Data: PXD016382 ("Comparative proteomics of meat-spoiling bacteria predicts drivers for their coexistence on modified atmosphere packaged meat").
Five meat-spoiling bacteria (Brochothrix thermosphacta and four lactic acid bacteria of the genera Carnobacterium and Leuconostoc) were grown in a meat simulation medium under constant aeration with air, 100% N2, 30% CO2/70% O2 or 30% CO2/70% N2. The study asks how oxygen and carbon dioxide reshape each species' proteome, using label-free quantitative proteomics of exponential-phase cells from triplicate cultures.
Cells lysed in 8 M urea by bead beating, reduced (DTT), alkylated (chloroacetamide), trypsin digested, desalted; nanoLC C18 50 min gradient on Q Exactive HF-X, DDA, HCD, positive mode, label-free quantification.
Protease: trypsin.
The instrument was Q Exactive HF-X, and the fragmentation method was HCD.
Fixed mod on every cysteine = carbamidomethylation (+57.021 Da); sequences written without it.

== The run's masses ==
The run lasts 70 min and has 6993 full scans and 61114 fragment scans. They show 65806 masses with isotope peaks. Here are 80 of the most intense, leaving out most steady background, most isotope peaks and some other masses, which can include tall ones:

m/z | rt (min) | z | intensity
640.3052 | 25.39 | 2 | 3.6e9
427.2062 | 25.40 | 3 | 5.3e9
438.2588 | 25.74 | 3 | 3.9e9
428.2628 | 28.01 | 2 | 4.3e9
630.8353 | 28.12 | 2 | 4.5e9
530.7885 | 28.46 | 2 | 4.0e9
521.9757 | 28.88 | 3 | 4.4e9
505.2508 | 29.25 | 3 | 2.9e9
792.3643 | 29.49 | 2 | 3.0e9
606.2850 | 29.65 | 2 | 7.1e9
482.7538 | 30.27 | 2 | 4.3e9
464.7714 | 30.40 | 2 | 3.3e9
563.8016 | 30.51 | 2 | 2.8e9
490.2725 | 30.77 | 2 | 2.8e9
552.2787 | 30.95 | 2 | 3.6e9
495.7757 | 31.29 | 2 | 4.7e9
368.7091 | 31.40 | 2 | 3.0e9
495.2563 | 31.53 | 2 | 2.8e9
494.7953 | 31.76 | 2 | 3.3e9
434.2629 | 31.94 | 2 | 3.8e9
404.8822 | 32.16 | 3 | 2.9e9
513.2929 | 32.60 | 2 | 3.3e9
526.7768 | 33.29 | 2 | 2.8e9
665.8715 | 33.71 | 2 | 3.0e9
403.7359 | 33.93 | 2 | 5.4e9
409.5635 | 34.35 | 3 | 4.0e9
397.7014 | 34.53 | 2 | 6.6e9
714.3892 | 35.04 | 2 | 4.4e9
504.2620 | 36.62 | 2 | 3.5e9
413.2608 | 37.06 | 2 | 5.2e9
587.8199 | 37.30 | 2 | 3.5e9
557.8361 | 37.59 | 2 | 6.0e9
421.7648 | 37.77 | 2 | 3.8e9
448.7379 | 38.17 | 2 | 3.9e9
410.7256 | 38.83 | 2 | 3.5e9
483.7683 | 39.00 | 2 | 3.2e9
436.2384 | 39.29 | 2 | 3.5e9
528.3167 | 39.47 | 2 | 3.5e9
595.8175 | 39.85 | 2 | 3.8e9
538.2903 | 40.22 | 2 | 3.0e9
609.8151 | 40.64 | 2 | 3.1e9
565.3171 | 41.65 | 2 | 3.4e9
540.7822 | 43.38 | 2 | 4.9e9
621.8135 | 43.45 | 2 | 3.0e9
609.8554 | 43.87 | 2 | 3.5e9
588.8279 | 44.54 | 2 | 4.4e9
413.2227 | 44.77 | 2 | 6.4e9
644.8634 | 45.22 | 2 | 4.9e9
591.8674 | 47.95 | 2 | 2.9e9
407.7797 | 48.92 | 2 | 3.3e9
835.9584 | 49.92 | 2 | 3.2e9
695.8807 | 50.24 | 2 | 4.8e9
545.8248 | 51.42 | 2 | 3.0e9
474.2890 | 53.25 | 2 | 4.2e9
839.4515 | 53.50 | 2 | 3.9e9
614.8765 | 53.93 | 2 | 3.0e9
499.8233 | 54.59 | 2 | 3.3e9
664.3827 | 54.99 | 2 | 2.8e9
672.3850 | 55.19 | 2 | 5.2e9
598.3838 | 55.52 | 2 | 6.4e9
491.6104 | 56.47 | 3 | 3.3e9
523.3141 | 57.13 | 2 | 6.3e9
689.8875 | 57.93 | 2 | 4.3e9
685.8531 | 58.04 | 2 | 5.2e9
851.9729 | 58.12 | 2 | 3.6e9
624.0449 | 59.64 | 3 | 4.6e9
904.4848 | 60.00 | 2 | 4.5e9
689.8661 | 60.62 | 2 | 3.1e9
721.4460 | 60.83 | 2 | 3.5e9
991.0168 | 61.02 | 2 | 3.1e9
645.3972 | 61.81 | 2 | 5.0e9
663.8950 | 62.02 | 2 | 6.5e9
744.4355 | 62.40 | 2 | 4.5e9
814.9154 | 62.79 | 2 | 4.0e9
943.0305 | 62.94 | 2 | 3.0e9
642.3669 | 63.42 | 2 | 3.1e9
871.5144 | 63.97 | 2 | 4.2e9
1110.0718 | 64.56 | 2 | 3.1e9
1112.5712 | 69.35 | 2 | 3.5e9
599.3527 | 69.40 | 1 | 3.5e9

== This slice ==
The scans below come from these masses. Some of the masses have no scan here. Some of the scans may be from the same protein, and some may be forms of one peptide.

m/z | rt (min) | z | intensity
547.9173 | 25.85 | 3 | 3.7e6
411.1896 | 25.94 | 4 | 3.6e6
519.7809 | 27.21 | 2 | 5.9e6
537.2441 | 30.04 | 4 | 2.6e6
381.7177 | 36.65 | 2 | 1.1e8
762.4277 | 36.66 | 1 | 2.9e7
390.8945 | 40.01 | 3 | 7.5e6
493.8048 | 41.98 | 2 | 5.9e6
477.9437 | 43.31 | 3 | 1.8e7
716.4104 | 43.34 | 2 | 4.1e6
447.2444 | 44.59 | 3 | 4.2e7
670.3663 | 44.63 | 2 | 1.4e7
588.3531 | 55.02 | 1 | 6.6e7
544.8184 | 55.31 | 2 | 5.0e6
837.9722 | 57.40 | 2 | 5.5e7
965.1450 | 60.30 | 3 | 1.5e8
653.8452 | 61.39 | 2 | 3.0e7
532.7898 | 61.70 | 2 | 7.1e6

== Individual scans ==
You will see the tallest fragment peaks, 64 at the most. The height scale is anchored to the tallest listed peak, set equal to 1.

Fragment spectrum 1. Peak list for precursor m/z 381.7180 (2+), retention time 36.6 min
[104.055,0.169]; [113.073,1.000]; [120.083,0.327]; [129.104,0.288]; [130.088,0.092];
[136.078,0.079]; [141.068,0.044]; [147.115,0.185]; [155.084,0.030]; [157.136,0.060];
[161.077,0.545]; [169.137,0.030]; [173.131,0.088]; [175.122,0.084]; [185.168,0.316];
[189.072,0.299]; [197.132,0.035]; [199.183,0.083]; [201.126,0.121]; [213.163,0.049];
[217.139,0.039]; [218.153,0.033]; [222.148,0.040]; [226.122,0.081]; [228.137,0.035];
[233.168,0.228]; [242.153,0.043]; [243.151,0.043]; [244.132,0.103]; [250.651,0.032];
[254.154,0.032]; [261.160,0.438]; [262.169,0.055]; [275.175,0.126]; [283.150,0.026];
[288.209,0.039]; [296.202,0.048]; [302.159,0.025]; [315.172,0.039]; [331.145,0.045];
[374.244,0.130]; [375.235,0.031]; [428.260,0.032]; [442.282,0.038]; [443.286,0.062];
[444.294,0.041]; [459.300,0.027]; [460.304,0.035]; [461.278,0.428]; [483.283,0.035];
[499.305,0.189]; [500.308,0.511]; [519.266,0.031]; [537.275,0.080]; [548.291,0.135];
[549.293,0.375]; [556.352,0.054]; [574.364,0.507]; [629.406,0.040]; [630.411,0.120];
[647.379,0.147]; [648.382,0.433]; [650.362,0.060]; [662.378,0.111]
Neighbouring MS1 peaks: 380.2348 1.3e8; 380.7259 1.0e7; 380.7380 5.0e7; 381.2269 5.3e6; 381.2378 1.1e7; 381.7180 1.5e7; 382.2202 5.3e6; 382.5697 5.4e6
Plausible peptides:
- GMLSINK (prob. 99%)
From: Cytochrome ubiquinol oxidase subunit I (CKN69_00725, A0A2R7ZY98)
What each peak is: 147.115 [y1] | 261.160 [y2] | 374.244 [y3] | 461.278 [y4] | 574.364 [y5] | 189.072 [b2] | 302.159 [b3] | 129.104 [y1-H2O] | 130.088 [y1-NH3] | 243.151 [y2-H2O] | 244.132 [y2-NH3] | 556.352 [y5-H2O] | 161.077 [a2] | 315.172 [SIN internal] | 428.260 [LSIN internal] | 104.055 [imm(M)]

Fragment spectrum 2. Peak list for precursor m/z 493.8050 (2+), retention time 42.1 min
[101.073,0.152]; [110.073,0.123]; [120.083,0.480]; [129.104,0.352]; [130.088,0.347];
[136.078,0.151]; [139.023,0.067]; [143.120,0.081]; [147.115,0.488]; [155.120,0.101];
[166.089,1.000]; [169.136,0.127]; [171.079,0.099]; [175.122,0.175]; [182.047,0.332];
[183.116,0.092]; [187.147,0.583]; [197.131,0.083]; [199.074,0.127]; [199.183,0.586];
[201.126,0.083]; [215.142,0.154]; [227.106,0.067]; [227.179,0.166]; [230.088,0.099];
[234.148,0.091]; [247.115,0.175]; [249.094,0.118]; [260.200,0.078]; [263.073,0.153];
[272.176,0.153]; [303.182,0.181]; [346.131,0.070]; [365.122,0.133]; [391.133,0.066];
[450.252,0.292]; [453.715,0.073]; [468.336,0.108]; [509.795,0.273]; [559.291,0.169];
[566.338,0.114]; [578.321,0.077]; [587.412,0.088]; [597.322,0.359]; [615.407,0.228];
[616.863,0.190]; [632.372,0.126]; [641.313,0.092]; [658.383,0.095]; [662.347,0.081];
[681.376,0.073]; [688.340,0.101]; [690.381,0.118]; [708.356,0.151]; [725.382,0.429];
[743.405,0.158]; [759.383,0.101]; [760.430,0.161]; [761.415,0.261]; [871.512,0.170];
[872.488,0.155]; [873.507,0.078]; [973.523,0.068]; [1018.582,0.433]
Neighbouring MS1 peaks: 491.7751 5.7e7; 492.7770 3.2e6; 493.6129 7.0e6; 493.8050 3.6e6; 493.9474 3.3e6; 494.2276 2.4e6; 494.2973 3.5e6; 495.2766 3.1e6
Plausible peptides:
- ILQEVGLSK (prob. 85%)
From: FtsX-like permease family protein (KII88_05040, A0AB35FZZ5, Leuconostoc gelidum)
What each peak is: 147.115 [y1] | 234.148 [y2] | 632.372 [y6] | 760.430 [y7] | 227.179 [b2] | 129.104 [y1-H2O] | 130.088 [y1-NH3] | 743.405 [y7-NH3] | 199.183 [a2] | 101.073 [imm(Q)]
Likely interfering peptide: DM(+15.99)QFFGAR (2+, m/z 494.23): 175.122 [y1] | 263.073 [b2] | 303.182 [y3] | 391.133 [b3] | 450.252 [y4] | 597.322 [y5] | 725.382 [y6]

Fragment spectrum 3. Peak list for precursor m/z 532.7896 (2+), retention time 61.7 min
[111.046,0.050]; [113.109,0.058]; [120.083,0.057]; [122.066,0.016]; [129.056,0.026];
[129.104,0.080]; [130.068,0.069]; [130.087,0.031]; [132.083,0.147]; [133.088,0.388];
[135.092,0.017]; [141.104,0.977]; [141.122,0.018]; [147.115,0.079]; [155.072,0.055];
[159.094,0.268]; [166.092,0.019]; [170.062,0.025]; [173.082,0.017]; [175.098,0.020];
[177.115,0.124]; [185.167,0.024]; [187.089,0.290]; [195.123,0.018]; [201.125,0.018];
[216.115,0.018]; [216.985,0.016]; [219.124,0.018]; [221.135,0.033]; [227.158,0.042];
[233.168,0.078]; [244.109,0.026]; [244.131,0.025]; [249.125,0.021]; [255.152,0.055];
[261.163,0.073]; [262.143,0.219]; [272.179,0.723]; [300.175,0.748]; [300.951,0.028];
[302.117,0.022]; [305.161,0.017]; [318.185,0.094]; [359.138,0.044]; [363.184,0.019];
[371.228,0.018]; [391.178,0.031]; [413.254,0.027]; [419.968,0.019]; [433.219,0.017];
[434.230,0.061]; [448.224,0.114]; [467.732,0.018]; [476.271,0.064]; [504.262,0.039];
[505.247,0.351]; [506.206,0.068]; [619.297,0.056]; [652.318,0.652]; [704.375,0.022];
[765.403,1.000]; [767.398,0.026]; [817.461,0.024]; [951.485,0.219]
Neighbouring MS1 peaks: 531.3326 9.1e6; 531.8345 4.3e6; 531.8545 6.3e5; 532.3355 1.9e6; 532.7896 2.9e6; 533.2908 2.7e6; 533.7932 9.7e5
Plausible peptides:
- LWIFGWDK (prob. 99%)
From: Cytochrome ubiquinol oxidase subunit I (CKN69_00725, A0A2R7ZY98)
What each peak is: 147.115 [y1] | 262.143 [y2] | 448.224 [y3] | 505.247 [y4] | 652.318 [y5] | 765.403 [y6] | 951.485 [y7] | 300.175 [b2] | 129.104 [y1-H2O] | 130.087 [y1-NH3] | 244.131 [y2-H2O] | 467.732 [y7-NH3²⁺] | 272.179 [a2] | 233.168 [IF-CO internal] | 261.163 [IF internal] | 302.117 [WD internal] | 318.185 [IFG internal] | 359.138 [GWD internal] | 120.083 [imm(F)] | 159.094 [imm(W)]

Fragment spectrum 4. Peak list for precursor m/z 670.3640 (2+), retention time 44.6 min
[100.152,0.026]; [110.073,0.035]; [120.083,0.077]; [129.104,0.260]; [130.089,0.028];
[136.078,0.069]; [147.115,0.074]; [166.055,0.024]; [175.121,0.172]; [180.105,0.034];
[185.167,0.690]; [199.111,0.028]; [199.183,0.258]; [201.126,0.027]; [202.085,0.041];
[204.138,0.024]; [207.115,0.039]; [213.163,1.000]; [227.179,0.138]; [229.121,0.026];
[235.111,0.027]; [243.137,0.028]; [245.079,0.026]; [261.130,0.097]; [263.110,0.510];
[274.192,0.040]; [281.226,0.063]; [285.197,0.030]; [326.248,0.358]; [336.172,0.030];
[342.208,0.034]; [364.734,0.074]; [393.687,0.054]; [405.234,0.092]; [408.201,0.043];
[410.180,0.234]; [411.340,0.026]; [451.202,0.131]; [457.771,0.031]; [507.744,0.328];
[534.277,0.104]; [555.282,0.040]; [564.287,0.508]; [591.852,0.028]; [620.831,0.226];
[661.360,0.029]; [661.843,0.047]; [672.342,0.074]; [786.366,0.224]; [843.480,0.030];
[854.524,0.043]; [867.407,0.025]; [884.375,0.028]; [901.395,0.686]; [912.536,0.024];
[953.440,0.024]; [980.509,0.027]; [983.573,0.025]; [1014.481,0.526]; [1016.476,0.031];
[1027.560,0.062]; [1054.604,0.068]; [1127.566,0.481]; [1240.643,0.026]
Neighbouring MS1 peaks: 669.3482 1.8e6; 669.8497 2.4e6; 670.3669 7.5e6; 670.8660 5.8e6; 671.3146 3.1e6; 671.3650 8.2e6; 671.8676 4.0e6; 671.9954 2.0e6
Plausible peptides:
- VLLIDDHEMVR (prob. 99%)
From: DNA-binding response regulator (CKN69_11335, A0A2R8A0Y1)
What each peak is: 175.121 [y1] | 274.192 [y2] | 405.234 [y3] | 534.277 [y4] | 336.172 [y5²⁺] | 786.366 [y6] | 393.687 [y6²⁺] | 901.395 [y7] | 451.202 [y7²⁺] | 1014.481 [y8] | 507.744 [y8²⁺] | 1127.566 [y9] | 564.287 [y9²⁺] | 1240.643 [y10] | 620.831 [y10²⁺] | 213.163 [b2] | 326.248 [b3] | 884.375 [y7-NH3] | 555.282 [y9-H2O²⁺] | 185.167 [a2] | 661.360 [precursor-H2O²⁺] | 199.183 [LL-CO internal] | 201.126 [ID-CO internal] | 227.179 [LL internal] | 229.121 [ID internal] | 342.208 [LID internal] | 110.073 [imm(H)]

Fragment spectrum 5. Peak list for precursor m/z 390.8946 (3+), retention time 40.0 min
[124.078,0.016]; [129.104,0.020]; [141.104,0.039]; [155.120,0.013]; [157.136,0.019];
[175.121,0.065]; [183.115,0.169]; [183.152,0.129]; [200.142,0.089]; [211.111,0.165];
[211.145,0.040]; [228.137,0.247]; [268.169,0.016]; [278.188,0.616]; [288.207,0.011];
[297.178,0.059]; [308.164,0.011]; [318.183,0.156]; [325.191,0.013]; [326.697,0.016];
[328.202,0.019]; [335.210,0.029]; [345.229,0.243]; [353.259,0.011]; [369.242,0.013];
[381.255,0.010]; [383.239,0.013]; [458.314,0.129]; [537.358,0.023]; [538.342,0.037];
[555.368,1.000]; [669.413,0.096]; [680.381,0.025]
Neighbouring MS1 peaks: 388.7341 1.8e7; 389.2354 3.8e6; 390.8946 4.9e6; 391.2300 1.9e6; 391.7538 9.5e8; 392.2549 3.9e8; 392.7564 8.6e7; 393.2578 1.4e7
Plausible peptides:
- EEKLDPIIGR at M+1 (prob. 80%)
What each peak is: 175.121 [y1] | 345.229 [y3] | 458.314 [y4] | 555.368 [y5] | 278.188 [y5²⁺] | 328.202 [y3-NH3] | 538.342 [y5-NH3] | 326.697 [y6-H2O²⁺] | 383.239 [y7-H2O²⁺] | 183.152 [PI-CO internal] | 211.145 [PI internal] | 381.255 [PIIG internal]

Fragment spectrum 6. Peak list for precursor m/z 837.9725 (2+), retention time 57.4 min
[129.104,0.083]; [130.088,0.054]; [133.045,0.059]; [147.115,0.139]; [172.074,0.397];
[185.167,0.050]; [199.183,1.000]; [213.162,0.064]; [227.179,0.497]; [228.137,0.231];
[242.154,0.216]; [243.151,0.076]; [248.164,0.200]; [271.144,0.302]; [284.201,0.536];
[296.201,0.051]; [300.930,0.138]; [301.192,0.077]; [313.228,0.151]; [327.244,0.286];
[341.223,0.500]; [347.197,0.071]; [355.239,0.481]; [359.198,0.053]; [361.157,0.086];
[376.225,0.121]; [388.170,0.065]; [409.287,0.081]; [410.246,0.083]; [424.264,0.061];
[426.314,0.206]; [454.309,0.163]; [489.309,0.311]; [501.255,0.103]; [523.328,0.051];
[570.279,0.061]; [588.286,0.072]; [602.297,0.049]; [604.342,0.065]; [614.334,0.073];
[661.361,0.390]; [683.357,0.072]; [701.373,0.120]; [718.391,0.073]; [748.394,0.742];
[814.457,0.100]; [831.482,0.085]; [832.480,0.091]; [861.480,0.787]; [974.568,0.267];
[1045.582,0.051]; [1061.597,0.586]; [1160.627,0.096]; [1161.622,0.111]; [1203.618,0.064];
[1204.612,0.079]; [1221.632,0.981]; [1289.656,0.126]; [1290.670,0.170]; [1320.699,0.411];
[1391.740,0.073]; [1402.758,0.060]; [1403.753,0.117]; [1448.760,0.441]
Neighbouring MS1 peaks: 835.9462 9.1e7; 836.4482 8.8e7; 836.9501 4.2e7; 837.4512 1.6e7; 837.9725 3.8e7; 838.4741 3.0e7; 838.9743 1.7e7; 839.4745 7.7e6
Plausible peptides:
- LIGAVCSILSGDLQTK (prob. 99%)
From: Cytochrome ubiquinol oxidase subunit I (CKN69_00725, A0A2R7ZY98)
What each peak is: 147.115 [y1] | 248.164 [y2] | 376.225 [y3] | 489.309 [y4] | 604.342 [y5] | 661.361 [y6] | 748.394 [y7] | 861.480 [y8] | 974.568 [y9] | 1061.597 [y10] | 1221.632 [y11] | 1320.699 [y12] | 1391.740 [y13] | 1448.760 [y14] | 227.179 [b2] | 284.201 [b3] | 355.239 [b4] | 454.309 [b5] | 701.373 [b7] | 814.457 [b8] | 129.104 [y1-H2O] | 130.088 [y1-NH3] | 359.198 [y3-NH3] | 1203.618 [y11-H2O] | 1204.612 [y11-NH3] | 683.357 [b7-H2O] | 199.183 [a2] | 327.244 [a4] | 426.314 [a5] | 228.137 [GAV internal] | 242.154 [LQ internal] | 341.223 [IGAV internal] | 361.157 [CSI internal] | 388.170 [GAVC internal] | 133.045 [imm(C(cam))]

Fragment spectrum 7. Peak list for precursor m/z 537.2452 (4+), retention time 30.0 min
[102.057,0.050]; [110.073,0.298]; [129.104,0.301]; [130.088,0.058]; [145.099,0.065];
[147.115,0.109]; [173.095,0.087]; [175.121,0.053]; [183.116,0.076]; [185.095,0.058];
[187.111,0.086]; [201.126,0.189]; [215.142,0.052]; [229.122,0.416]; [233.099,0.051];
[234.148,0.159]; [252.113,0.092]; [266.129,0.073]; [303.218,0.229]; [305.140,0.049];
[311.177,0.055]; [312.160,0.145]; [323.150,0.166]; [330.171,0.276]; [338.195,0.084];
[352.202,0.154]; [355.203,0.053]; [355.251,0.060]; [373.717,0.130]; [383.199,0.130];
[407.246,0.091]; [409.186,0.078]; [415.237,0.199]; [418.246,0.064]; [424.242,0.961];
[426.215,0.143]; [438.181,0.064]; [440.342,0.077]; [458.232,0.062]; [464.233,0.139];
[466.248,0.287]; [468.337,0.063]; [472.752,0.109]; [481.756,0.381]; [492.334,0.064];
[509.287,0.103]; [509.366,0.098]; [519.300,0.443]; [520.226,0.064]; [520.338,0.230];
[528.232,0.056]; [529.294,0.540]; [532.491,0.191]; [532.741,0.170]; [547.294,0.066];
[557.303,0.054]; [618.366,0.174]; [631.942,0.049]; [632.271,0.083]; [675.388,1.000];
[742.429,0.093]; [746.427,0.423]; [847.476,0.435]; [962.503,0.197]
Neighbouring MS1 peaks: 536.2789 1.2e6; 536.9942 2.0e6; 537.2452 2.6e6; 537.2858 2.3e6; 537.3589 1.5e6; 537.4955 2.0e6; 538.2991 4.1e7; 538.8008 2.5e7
Plausible peptides: unidentified

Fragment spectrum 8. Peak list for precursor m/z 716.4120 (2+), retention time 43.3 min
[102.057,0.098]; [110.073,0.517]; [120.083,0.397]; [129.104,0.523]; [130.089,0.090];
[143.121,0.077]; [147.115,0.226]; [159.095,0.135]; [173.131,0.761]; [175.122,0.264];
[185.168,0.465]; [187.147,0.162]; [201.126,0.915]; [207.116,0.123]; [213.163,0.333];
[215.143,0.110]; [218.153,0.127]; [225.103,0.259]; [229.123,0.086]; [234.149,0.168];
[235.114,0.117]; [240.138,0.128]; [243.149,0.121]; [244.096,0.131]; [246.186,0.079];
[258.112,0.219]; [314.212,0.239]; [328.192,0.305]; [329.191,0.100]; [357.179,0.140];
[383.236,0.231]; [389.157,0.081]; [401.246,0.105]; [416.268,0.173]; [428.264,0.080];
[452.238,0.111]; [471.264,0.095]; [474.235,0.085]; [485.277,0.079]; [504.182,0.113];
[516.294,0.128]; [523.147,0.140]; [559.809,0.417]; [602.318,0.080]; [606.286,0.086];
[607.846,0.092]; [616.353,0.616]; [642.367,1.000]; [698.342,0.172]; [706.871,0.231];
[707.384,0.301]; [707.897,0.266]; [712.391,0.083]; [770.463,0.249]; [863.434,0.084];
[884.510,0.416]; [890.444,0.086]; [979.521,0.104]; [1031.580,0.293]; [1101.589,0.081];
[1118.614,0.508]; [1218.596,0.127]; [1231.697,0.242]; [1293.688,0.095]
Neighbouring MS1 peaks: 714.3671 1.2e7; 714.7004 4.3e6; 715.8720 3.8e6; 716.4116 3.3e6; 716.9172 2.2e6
Plausible peptides:
- SILSFNKPEGAIR (prob. 99%)
From: Cytochrome ubiquinol oxidase subunit I (CKN69_00725, A0A2R7ZY98)
What each peak is: 175.122 [y1] | 416.268 [y4] | 642.367 [y6] | 770.463 [y7] | 884.510 [y8] | 1031.580 [y9] | 516.294 [y9²⁺] | 1118.614 [y10] | 559.809 [y10²⁺] | 1231.697 [y11] | 616.353 [y11²⁺] | 201.126 [b2] | 314.212 [b3] | 401.246 [b4] | 1101.589 [y10-NH3] | 383.236 [b4-H2O] | 173.131 [a2] | 707.897 [precursor-NH3²⁺] | 243.149 [NK internal] | 258.112 [EGA internal] | 102.057 [imm(E)] | 120.083 [imm(F)]

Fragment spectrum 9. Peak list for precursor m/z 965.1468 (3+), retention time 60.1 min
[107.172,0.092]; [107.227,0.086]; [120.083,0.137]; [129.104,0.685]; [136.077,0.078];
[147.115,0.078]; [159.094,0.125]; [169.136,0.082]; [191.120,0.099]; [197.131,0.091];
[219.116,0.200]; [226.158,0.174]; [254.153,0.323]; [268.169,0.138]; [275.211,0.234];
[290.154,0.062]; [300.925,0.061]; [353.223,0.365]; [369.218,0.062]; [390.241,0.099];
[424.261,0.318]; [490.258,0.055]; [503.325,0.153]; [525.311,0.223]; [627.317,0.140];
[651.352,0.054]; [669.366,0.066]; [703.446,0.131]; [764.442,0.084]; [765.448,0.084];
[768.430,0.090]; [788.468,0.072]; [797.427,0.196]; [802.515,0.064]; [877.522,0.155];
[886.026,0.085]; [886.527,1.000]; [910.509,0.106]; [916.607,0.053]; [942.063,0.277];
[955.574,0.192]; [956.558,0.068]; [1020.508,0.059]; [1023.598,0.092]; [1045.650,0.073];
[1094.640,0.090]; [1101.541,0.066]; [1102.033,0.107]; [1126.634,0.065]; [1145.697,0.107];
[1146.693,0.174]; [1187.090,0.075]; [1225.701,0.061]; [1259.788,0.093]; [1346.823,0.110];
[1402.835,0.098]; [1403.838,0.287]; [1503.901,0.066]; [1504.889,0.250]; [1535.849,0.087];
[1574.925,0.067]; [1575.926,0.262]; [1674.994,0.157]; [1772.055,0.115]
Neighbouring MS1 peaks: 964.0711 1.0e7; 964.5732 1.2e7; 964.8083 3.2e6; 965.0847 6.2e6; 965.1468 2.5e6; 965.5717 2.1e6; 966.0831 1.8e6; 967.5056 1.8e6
Plausible peptides:
- FAATEGLYEDSGDPASWALLGIHDVEK at M+2 (prob. 90%)
From: Cytochrome ubiquinol oxidase subunit I (CKN69_00725, A0A2R7ZY98)
What each peak is: 147.115 [y1] | 490.258 [y4] | 627.317 [y5] | 797.427 [y7] | 910.509 [y8] | 1023.598 [y9] | 1094.640 [y10] | 1535.849 [y14] | 768.430 [y14²⁺] | 1101.541 [y20²⁺] | 219.116 [b2] | 290.154 [b3] | 129.104 [y1-H2O] | 191.120 [a2] | 120.083 [imm(F)] | 136.077 [imm(Y)] | 159.094 [imm(W)] | 1102.033 [y20²⁺ 13C]

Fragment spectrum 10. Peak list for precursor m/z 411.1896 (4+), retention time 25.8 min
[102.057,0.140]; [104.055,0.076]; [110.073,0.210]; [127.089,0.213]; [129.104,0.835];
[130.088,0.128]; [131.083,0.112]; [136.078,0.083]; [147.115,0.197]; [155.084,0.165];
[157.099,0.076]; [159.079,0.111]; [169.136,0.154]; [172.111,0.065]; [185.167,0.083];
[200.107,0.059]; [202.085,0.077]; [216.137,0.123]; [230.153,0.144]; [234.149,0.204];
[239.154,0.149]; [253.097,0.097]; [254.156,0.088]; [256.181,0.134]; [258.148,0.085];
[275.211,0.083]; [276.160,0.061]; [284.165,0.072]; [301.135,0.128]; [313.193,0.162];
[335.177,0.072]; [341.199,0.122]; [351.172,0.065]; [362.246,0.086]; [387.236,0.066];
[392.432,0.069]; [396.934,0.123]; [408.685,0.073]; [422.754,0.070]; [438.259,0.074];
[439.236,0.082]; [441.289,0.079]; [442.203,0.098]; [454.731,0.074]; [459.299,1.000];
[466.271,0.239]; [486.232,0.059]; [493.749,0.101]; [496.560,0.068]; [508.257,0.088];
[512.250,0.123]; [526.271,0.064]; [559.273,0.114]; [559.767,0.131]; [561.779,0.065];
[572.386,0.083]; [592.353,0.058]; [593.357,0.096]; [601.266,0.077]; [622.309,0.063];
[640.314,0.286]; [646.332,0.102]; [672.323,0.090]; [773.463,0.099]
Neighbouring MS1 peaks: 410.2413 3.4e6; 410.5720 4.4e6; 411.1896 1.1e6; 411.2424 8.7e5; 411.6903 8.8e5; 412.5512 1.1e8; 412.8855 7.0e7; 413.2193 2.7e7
Plausible peptides:
- GPYHELESQDHDSK (prob. 99%)
From: Cytochrome ubiquinol oxidase subunit I (CKN69_00725, A0A2R7ZY98)
What each peak is: 147.115 [y1] | 234.149 [y2] | 486.232 [y4] | 601.266 [y5] | 301.135 [y5²⁺] | 408.685 [y7²⁺] | 442.203 [y11³⁺] | 496.560 [y12³⁺] | 396.934 [y13⁴⁺] | 155.084 [b2] | 129.104 [y1-H2O] | 130.088 [y1-NH3] | 216.137 [y2-H2O] | 127.089 [a2] | 640.314 [PYHEL internal] | 102.057 [imm(E)] | 110.073 [imm(H)] | 136.078 [imm(Y)]

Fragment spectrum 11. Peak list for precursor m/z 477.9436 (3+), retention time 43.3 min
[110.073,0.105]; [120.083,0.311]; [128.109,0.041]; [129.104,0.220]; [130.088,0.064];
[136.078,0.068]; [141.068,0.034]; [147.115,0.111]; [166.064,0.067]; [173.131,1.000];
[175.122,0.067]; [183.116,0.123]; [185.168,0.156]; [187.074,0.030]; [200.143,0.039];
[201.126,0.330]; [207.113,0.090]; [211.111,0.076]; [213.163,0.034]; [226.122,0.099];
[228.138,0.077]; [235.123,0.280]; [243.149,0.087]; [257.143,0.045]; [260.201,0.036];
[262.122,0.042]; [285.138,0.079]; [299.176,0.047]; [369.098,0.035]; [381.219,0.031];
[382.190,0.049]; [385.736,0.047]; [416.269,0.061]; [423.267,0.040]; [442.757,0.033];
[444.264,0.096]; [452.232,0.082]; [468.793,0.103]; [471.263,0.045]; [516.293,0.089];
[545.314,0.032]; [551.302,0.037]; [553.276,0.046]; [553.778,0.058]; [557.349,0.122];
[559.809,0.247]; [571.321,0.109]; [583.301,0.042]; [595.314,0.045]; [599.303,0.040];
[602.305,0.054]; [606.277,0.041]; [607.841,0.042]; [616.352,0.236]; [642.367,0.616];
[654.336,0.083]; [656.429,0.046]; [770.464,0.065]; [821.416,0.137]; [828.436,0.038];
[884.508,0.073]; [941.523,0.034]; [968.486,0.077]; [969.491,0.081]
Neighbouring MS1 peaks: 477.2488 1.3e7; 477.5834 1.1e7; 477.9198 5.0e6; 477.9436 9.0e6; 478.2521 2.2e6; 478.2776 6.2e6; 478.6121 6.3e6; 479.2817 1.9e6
The same neutral mass as scan 8, at another charge and at about the same time. Shared peaks include that scan's y1, y4, y6, y7, y8, y9²⁺, y10²⁺ and y11²⁺.
Plausible peptides:
- SILSFNKPEGAIR (prob. 99%)
From: Cytochrome ubiquinol oxidase subunit I (CKN69_00725, A0A2R7ZY98)
What each peak is: 175.122 [y1] | 416.269 [y4] | 545.314 [y5] | 642.367 [y6] | 770.464 [y7] | 385.736 [y7²⁺] | 884.508 [y8] | 442.757 [y8²⁺] | 516.293 [y9²⁺] | 559.809 [y10²⁺] | 616.352 [y11²⁺] | 201.126 [b2] | 444.264 [b8²⁺] | 607.841 [y11-NH3²⁺] | 183.116 [b2-H2O] | 173.131 [a2] | 187.074 [EG internal] | 243.149 [NK internal] | 262.122 [FN internal] | 120.083 [imm(F)]

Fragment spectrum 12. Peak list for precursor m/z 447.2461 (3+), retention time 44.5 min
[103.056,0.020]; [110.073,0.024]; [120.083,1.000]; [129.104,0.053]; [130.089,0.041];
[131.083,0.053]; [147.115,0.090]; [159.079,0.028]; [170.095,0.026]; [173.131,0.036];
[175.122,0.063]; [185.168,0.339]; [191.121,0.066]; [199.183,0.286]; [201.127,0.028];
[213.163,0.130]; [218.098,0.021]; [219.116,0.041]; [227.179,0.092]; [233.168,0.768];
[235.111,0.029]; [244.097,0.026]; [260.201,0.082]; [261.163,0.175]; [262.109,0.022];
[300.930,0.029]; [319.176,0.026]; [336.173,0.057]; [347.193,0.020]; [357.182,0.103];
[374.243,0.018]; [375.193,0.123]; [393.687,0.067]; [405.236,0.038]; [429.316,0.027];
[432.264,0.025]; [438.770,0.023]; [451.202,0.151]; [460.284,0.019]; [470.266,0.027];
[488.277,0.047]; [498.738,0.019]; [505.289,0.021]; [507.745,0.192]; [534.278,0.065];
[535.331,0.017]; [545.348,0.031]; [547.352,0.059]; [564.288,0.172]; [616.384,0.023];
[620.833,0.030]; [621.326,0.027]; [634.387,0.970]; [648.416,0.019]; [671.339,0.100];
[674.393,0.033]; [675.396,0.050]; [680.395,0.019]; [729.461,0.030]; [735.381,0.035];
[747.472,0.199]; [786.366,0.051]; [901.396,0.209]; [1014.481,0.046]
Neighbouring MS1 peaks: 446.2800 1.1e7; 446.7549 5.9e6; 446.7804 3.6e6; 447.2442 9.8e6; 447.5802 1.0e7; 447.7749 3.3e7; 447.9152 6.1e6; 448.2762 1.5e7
The same neutral mass as scan 4, at another charge and at about the same time. The peaks in common include scan 4's y6, y6²⁺, y7, y7²⁺, y8, y8²⁺, y9²⁺ and y10²⁺.
Plausible peptides:
- VLLIDDHEMVR (prob. 99%)
From: DNA-binding response regulator (CKN69_11335, A0A2R8A0Y1)
What each peak is: 175.122 [y1] | 405.236 [y3] | 534.278 [y4] | 671.339 [y5] | 336.173 [y5²⁺] | 786.366 [y6] | 393.687 [y6²⁺] | 901.396 [y7] | 451.202 [y7²⁺] | 1014.481 [y8] | 507.745 [y8²⁺] | 564.288 [y9²⁺] | 620.833 [y10²⁺] | 213.163 [b2] | 498.738 [y8-H2O²⁺] | 185.168 [a2] | 110.073 [imm(H)]

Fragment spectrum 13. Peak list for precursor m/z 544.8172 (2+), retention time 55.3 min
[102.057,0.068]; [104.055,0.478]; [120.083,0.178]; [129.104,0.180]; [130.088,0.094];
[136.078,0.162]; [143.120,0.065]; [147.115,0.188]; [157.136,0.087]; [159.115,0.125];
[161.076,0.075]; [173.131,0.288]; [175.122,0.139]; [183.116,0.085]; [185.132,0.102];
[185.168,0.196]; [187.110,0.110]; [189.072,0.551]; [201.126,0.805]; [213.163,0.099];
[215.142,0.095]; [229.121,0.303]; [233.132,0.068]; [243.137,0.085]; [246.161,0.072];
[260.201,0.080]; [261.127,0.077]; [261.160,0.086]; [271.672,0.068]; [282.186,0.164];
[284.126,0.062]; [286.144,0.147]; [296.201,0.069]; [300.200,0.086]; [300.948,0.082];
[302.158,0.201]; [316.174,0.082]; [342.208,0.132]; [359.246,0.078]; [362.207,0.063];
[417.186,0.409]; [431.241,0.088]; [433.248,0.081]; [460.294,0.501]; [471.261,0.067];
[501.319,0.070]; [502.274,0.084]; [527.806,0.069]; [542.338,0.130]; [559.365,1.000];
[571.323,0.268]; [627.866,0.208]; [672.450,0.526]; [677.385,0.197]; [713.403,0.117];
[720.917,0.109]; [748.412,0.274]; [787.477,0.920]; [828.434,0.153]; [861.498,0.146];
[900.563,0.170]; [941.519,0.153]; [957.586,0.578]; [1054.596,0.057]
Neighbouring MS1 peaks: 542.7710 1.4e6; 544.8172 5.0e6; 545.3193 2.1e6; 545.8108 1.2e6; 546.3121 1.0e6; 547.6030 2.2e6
Plausible peptides:
- MGLDIVTLAR (prob. 99%)
From: Cytochrome ubiquinol oxidase subunit I (CKN69_00725, A0A2R7ZY98)
What each peak is: 175.122 [y1] | 246.161 [y2] | 359.246 [y3] | 460.294 [y4] | 559.365 [y5] | 672.450 [y6] | 787.477 [y7] | 900.563 [y8] | 957.586 [y9] | 189.072 [b2] | 302.158 [b3] | 417.186 [b4] | 542.338 [y5-NH3] | 271.672 [y5-NH3²⁺] | 161.076 [a2] | 157.136 [LA-CO internal] | 173.131 [VT-CO internal] | 183.116 [VT-H2O internal] | 185.132 [LA internal] | 185.168 [IV-CO internal] | 201.126 [VT internal] | 213.163 [IV internal] | 215.142 [TL internal] | 229.121 [LD internal] | 286.144 [GLD internal] | 342.208 [LDI internal] | 104.055 [imm(M)]

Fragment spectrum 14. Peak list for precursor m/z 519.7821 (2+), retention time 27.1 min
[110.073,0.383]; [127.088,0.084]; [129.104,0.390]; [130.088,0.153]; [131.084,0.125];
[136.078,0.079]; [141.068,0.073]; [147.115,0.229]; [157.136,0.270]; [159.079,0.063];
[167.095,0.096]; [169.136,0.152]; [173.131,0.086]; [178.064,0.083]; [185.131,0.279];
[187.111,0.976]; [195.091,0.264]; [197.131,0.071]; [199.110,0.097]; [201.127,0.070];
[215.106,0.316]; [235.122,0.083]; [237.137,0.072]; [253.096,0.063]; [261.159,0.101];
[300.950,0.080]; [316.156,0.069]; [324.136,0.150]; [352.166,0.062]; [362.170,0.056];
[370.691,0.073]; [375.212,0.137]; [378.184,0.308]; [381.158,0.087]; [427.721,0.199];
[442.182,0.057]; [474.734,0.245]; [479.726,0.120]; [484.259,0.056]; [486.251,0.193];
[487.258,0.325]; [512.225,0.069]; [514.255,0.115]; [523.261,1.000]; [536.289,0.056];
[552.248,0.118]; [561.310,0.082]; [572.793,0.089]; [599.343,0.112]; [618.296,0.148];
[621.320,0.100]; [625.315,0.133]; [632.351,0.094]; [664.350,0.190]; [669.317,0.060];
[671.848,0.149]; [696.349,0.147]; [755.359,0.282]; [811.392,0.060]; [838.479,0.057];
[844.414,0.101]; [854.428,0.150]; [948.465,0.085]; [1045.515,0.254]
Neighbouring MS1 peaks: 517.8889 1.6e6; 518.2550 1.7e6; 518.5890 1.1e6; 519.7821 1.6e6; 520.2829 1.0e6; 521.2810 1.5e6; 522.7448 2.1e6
Plausible peptides:
- ALVHDQPMK (prob. 99%)
From: Cytochrome ubiquinol oxidase subunit I (CKN69_00725, A0A2R7ZY98)
What each peak is: 147.115 [y1] | 375.212 [y3] | 618.296 [y5] | 755.359 [y6] | 378.184 [y6²⁺] | 854.428 [y7] | 427.721 [y7²⁺] | 484.259 [y8²⁺] | 185.131 [b2] | 536.289 [b5] | 664.350 [b6] | 129.104 [y1-H2O] | 130.088 [y1-NH3] | 157.136 [a2] | 352.166 [VHD internal] | 381.158 [HDQ internal] | 110.073 [imm(H)]

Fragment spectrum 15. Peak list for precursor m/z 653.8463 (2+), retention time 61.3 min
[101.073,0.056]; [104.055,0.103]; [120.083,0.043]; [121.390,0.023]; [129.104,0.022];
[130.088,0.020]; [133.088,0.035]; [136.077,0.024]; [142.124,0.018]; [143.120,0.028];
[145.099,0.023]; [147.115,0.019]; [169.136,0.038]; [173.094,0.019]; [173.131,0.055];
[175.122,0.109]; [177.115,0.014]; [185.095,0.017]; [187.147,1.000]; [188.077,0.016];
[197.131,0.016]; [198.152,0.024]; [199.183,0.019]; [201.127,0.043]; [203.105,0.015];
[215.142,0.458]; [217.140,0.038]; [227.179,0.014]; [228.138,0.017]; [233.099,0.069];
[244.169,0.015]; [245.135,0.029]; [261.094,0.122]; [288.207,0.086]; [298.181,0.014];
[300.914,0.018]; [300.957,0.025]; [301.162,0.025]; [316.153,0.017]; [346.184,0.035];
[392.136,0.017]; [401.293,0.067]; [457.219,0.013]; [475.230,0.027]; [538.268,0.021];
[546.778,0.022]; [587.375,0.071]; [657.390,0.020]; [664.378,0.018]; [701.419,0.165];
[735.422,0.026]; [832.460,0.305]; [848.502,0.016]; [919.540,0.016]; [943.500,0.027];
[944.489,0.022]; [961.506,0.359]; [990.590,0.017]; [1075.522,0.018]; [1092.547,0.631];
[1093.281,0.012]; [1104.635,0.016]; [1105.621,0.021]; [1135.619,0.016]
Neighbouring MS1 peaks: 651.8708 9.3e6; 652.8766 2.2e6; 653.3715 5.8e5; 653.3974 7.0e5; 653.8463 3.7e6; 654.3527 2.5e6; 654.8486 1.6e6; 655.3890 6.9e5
Plausible peptides:
- TLMEMNWLLR (prob. 99%)
From: Cytochrome ubiquinol oxidase subunit I (CKN69_00725, A0A2R7ZY98)
What each peak is: 175.122 [y1] | 288.207 [y2] | 401.293 [y3] | 587.375 [y4] | 701.419 [y5] | 832.460 [y6] | 961.506 [y7] | 1092.547 [y8] | 546.778 [y8²⁺] | 215.142 [b2] | 346.184 [b3] | 475.230 [b4] | 943.500 [y7-H2O] | 1075.522 [y8-NH3] | 538.268 [y8-NH3²⁺] | 197.131 [b2-H2O] | 457.219 [b4-H2O] | 187.147 [a2] | 199.183 [LL-CO internal] | 217.140 [LM-CO internal] | 227.179 [LL internal] | 233.099 [ME-CO internal] | 245.135 [LM internal] | 261.094 [ME internal] | 392.136 [MEM internal] | 104.055 [imm(M)]

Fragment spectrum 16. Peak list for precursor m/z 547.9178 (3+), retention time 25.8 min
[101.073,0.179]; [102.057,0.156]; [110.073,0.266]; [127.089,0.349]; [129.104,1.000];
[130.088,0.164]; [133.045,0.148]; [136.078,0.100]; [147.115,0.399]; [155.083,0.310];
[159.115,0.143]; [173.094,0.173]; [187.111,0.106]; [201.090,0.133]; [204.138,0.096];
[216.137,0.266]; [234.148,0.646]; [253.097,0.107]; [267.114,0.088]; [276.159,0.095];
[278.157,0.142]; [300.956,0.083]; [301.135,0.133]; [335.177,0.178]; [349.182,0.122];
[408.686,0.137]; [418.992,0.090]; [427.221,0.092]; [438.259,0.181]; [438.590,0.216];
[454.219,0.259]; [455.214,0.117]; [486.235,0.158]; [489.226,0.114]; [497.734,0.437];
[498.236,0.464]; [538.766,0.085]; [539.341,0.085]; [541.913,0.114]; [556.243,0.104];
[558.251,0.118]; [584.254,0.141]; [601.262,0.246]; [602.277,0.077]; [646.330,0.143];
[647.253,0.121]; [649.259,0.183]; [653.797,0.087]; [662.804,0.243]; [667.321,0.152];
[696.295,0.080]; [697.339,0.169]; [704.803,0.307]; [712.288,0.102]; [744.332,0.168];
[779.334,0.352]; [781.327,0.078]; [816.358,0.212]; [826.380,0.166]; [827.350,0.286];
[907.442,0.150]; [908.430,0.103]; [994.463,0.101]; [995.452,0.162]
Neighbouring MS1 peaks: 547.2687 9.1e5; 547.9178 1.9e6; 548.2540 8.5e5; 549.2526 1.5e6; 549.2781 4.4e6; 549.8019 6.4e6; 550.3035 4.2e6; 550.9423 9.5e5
The same neutral mass as scan 10, at another charge and at about the same time. Recurring here: scan 10's b2, y1, y2, y4, y5, y5²⁺ and y7²⁺.
Plausible peptides:
- GPYHELESQDHDSK (prob. 99%)
From: Cytochrome ubiquinol oxidase subunit I (CKN69_00725, A0A2R7ZY98)
What each peak is: 147.115 [y1] | 234.148 [y2] | 349.182 [y3] | 486.235 [y4] | 601.262 [y5] | 301.135 [y5²⁺] | 816.358 [y7] | 408.686 [y7²⁺] | 662.804 [y11²⁺] | 744.332 [y12²⁺] | 155.083 [b2] | 455.214 [b4] | 584.254 [b5] | 697.339 [b6] | 826.380 [b7] | 704.803 [b12²⁺] | 129.104 [y1-H2O] | 130.088 [y1-NH3] | 216.137 [y2-H2O] | 712.288 [y6-NH3] | 653.797 [y11-H2O²⁺] | 696.295 [b12-NH3²⁺] | 127.089 [a2] | 541.913 [precursor-H2O³⁺] | 253.097 [DH internal] | 267.114 [HE internal] | 101.073 [imm(Q)] | 102.057 [imm(E)] | 110.073 [imm(H)] | 136.078 [imm(Y)]

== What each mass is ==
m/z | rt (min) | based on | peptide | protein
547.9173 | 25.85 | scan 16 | GPYHELESQDHDSK | Cytochrome ubiquinol oxidase subunit I (A0A2R7ZY98)
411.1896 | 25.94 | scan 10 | GPYHELESQDHDSK | Cytochrome ubiquinol oxidase subunit I (A0A2R7ZY98)
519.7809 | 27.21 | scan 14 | ALVHDQPMK | Cytochrome ubiquinol oxidase subunit I (A0A2R7ZY98)
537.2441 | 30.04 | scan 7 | unknown | -
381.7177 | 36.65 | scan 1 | GMLSINK | Cytochrome ubiquinol oxidase subunit I (A0A2R7ZY98)
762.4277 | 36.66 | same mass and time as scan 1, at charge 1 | GMLSINK | Cytochrome ubiquinol oxidase subunit I (A0A2R7ZY98)
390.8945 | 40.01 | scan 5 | EEKLDPIIGR at M+1 (uncertain) | -
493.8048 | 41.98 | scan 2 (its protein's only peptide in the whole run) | ILQEVGLSK | FtsX-like permease family protein (A0AB35FZZ5) (rests on one peptide)
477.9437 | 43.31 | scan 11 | SILSFNKPEGAIR | Cytochrome ubiquinol oxidase subunit I (A0A2R7ZY98)
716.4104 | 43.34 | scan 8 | SILSFNKPEGAIR | Cytochrome ubiquinol oxidase subunit I (A0A2R7ZY98)
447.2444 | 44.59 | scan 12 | VLLIDDHEMVR | DNA-binding response regulator (A0A2R8A0Y1)
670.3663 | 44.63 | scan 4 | VLLIDDHEMVR | DNA-binding response regulator (A0A2R8A0Y1)
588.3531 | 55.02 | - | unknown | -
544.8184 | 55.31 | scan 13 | MGLDIVTLAR | Cytochrome ubiquinol oxidase subunit I (A0A2R7ZY98)
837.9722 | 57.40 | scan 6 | LIGAVCSILSGDLQTK | Cytochrome ubiquinol oxidase subunit I (A0A2R7ZY98)
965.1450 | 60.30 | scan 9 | FAATEGLYEDSGDPASWALLGIHDVEK at M+2 | Cytochrome ubiquinol oxidase subunit I (A0A2R7ZY98)
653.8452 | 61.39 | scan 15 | TLMEMNWLLR | Cytochrome ubiquinol oxidase subunit I (A0A2R7ZY98)
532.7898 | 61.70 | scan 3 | LWIFGWDK | Cytochrome ubiquinol oxidase subunit I (A0A2R7ZY98)

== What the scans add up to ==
- Scans 1, 3, 6, 8, 9, 10, 11, 13, 14, 15 and 16: 9 peptides of Cytochrome ubiquinol oxidase subunit I (CKN69_00725, A0A2R7ZY98). These scans cover residues 1-10, 114-121, 227-278, 292-311, 359-368 and 445-458 of its 472 residues.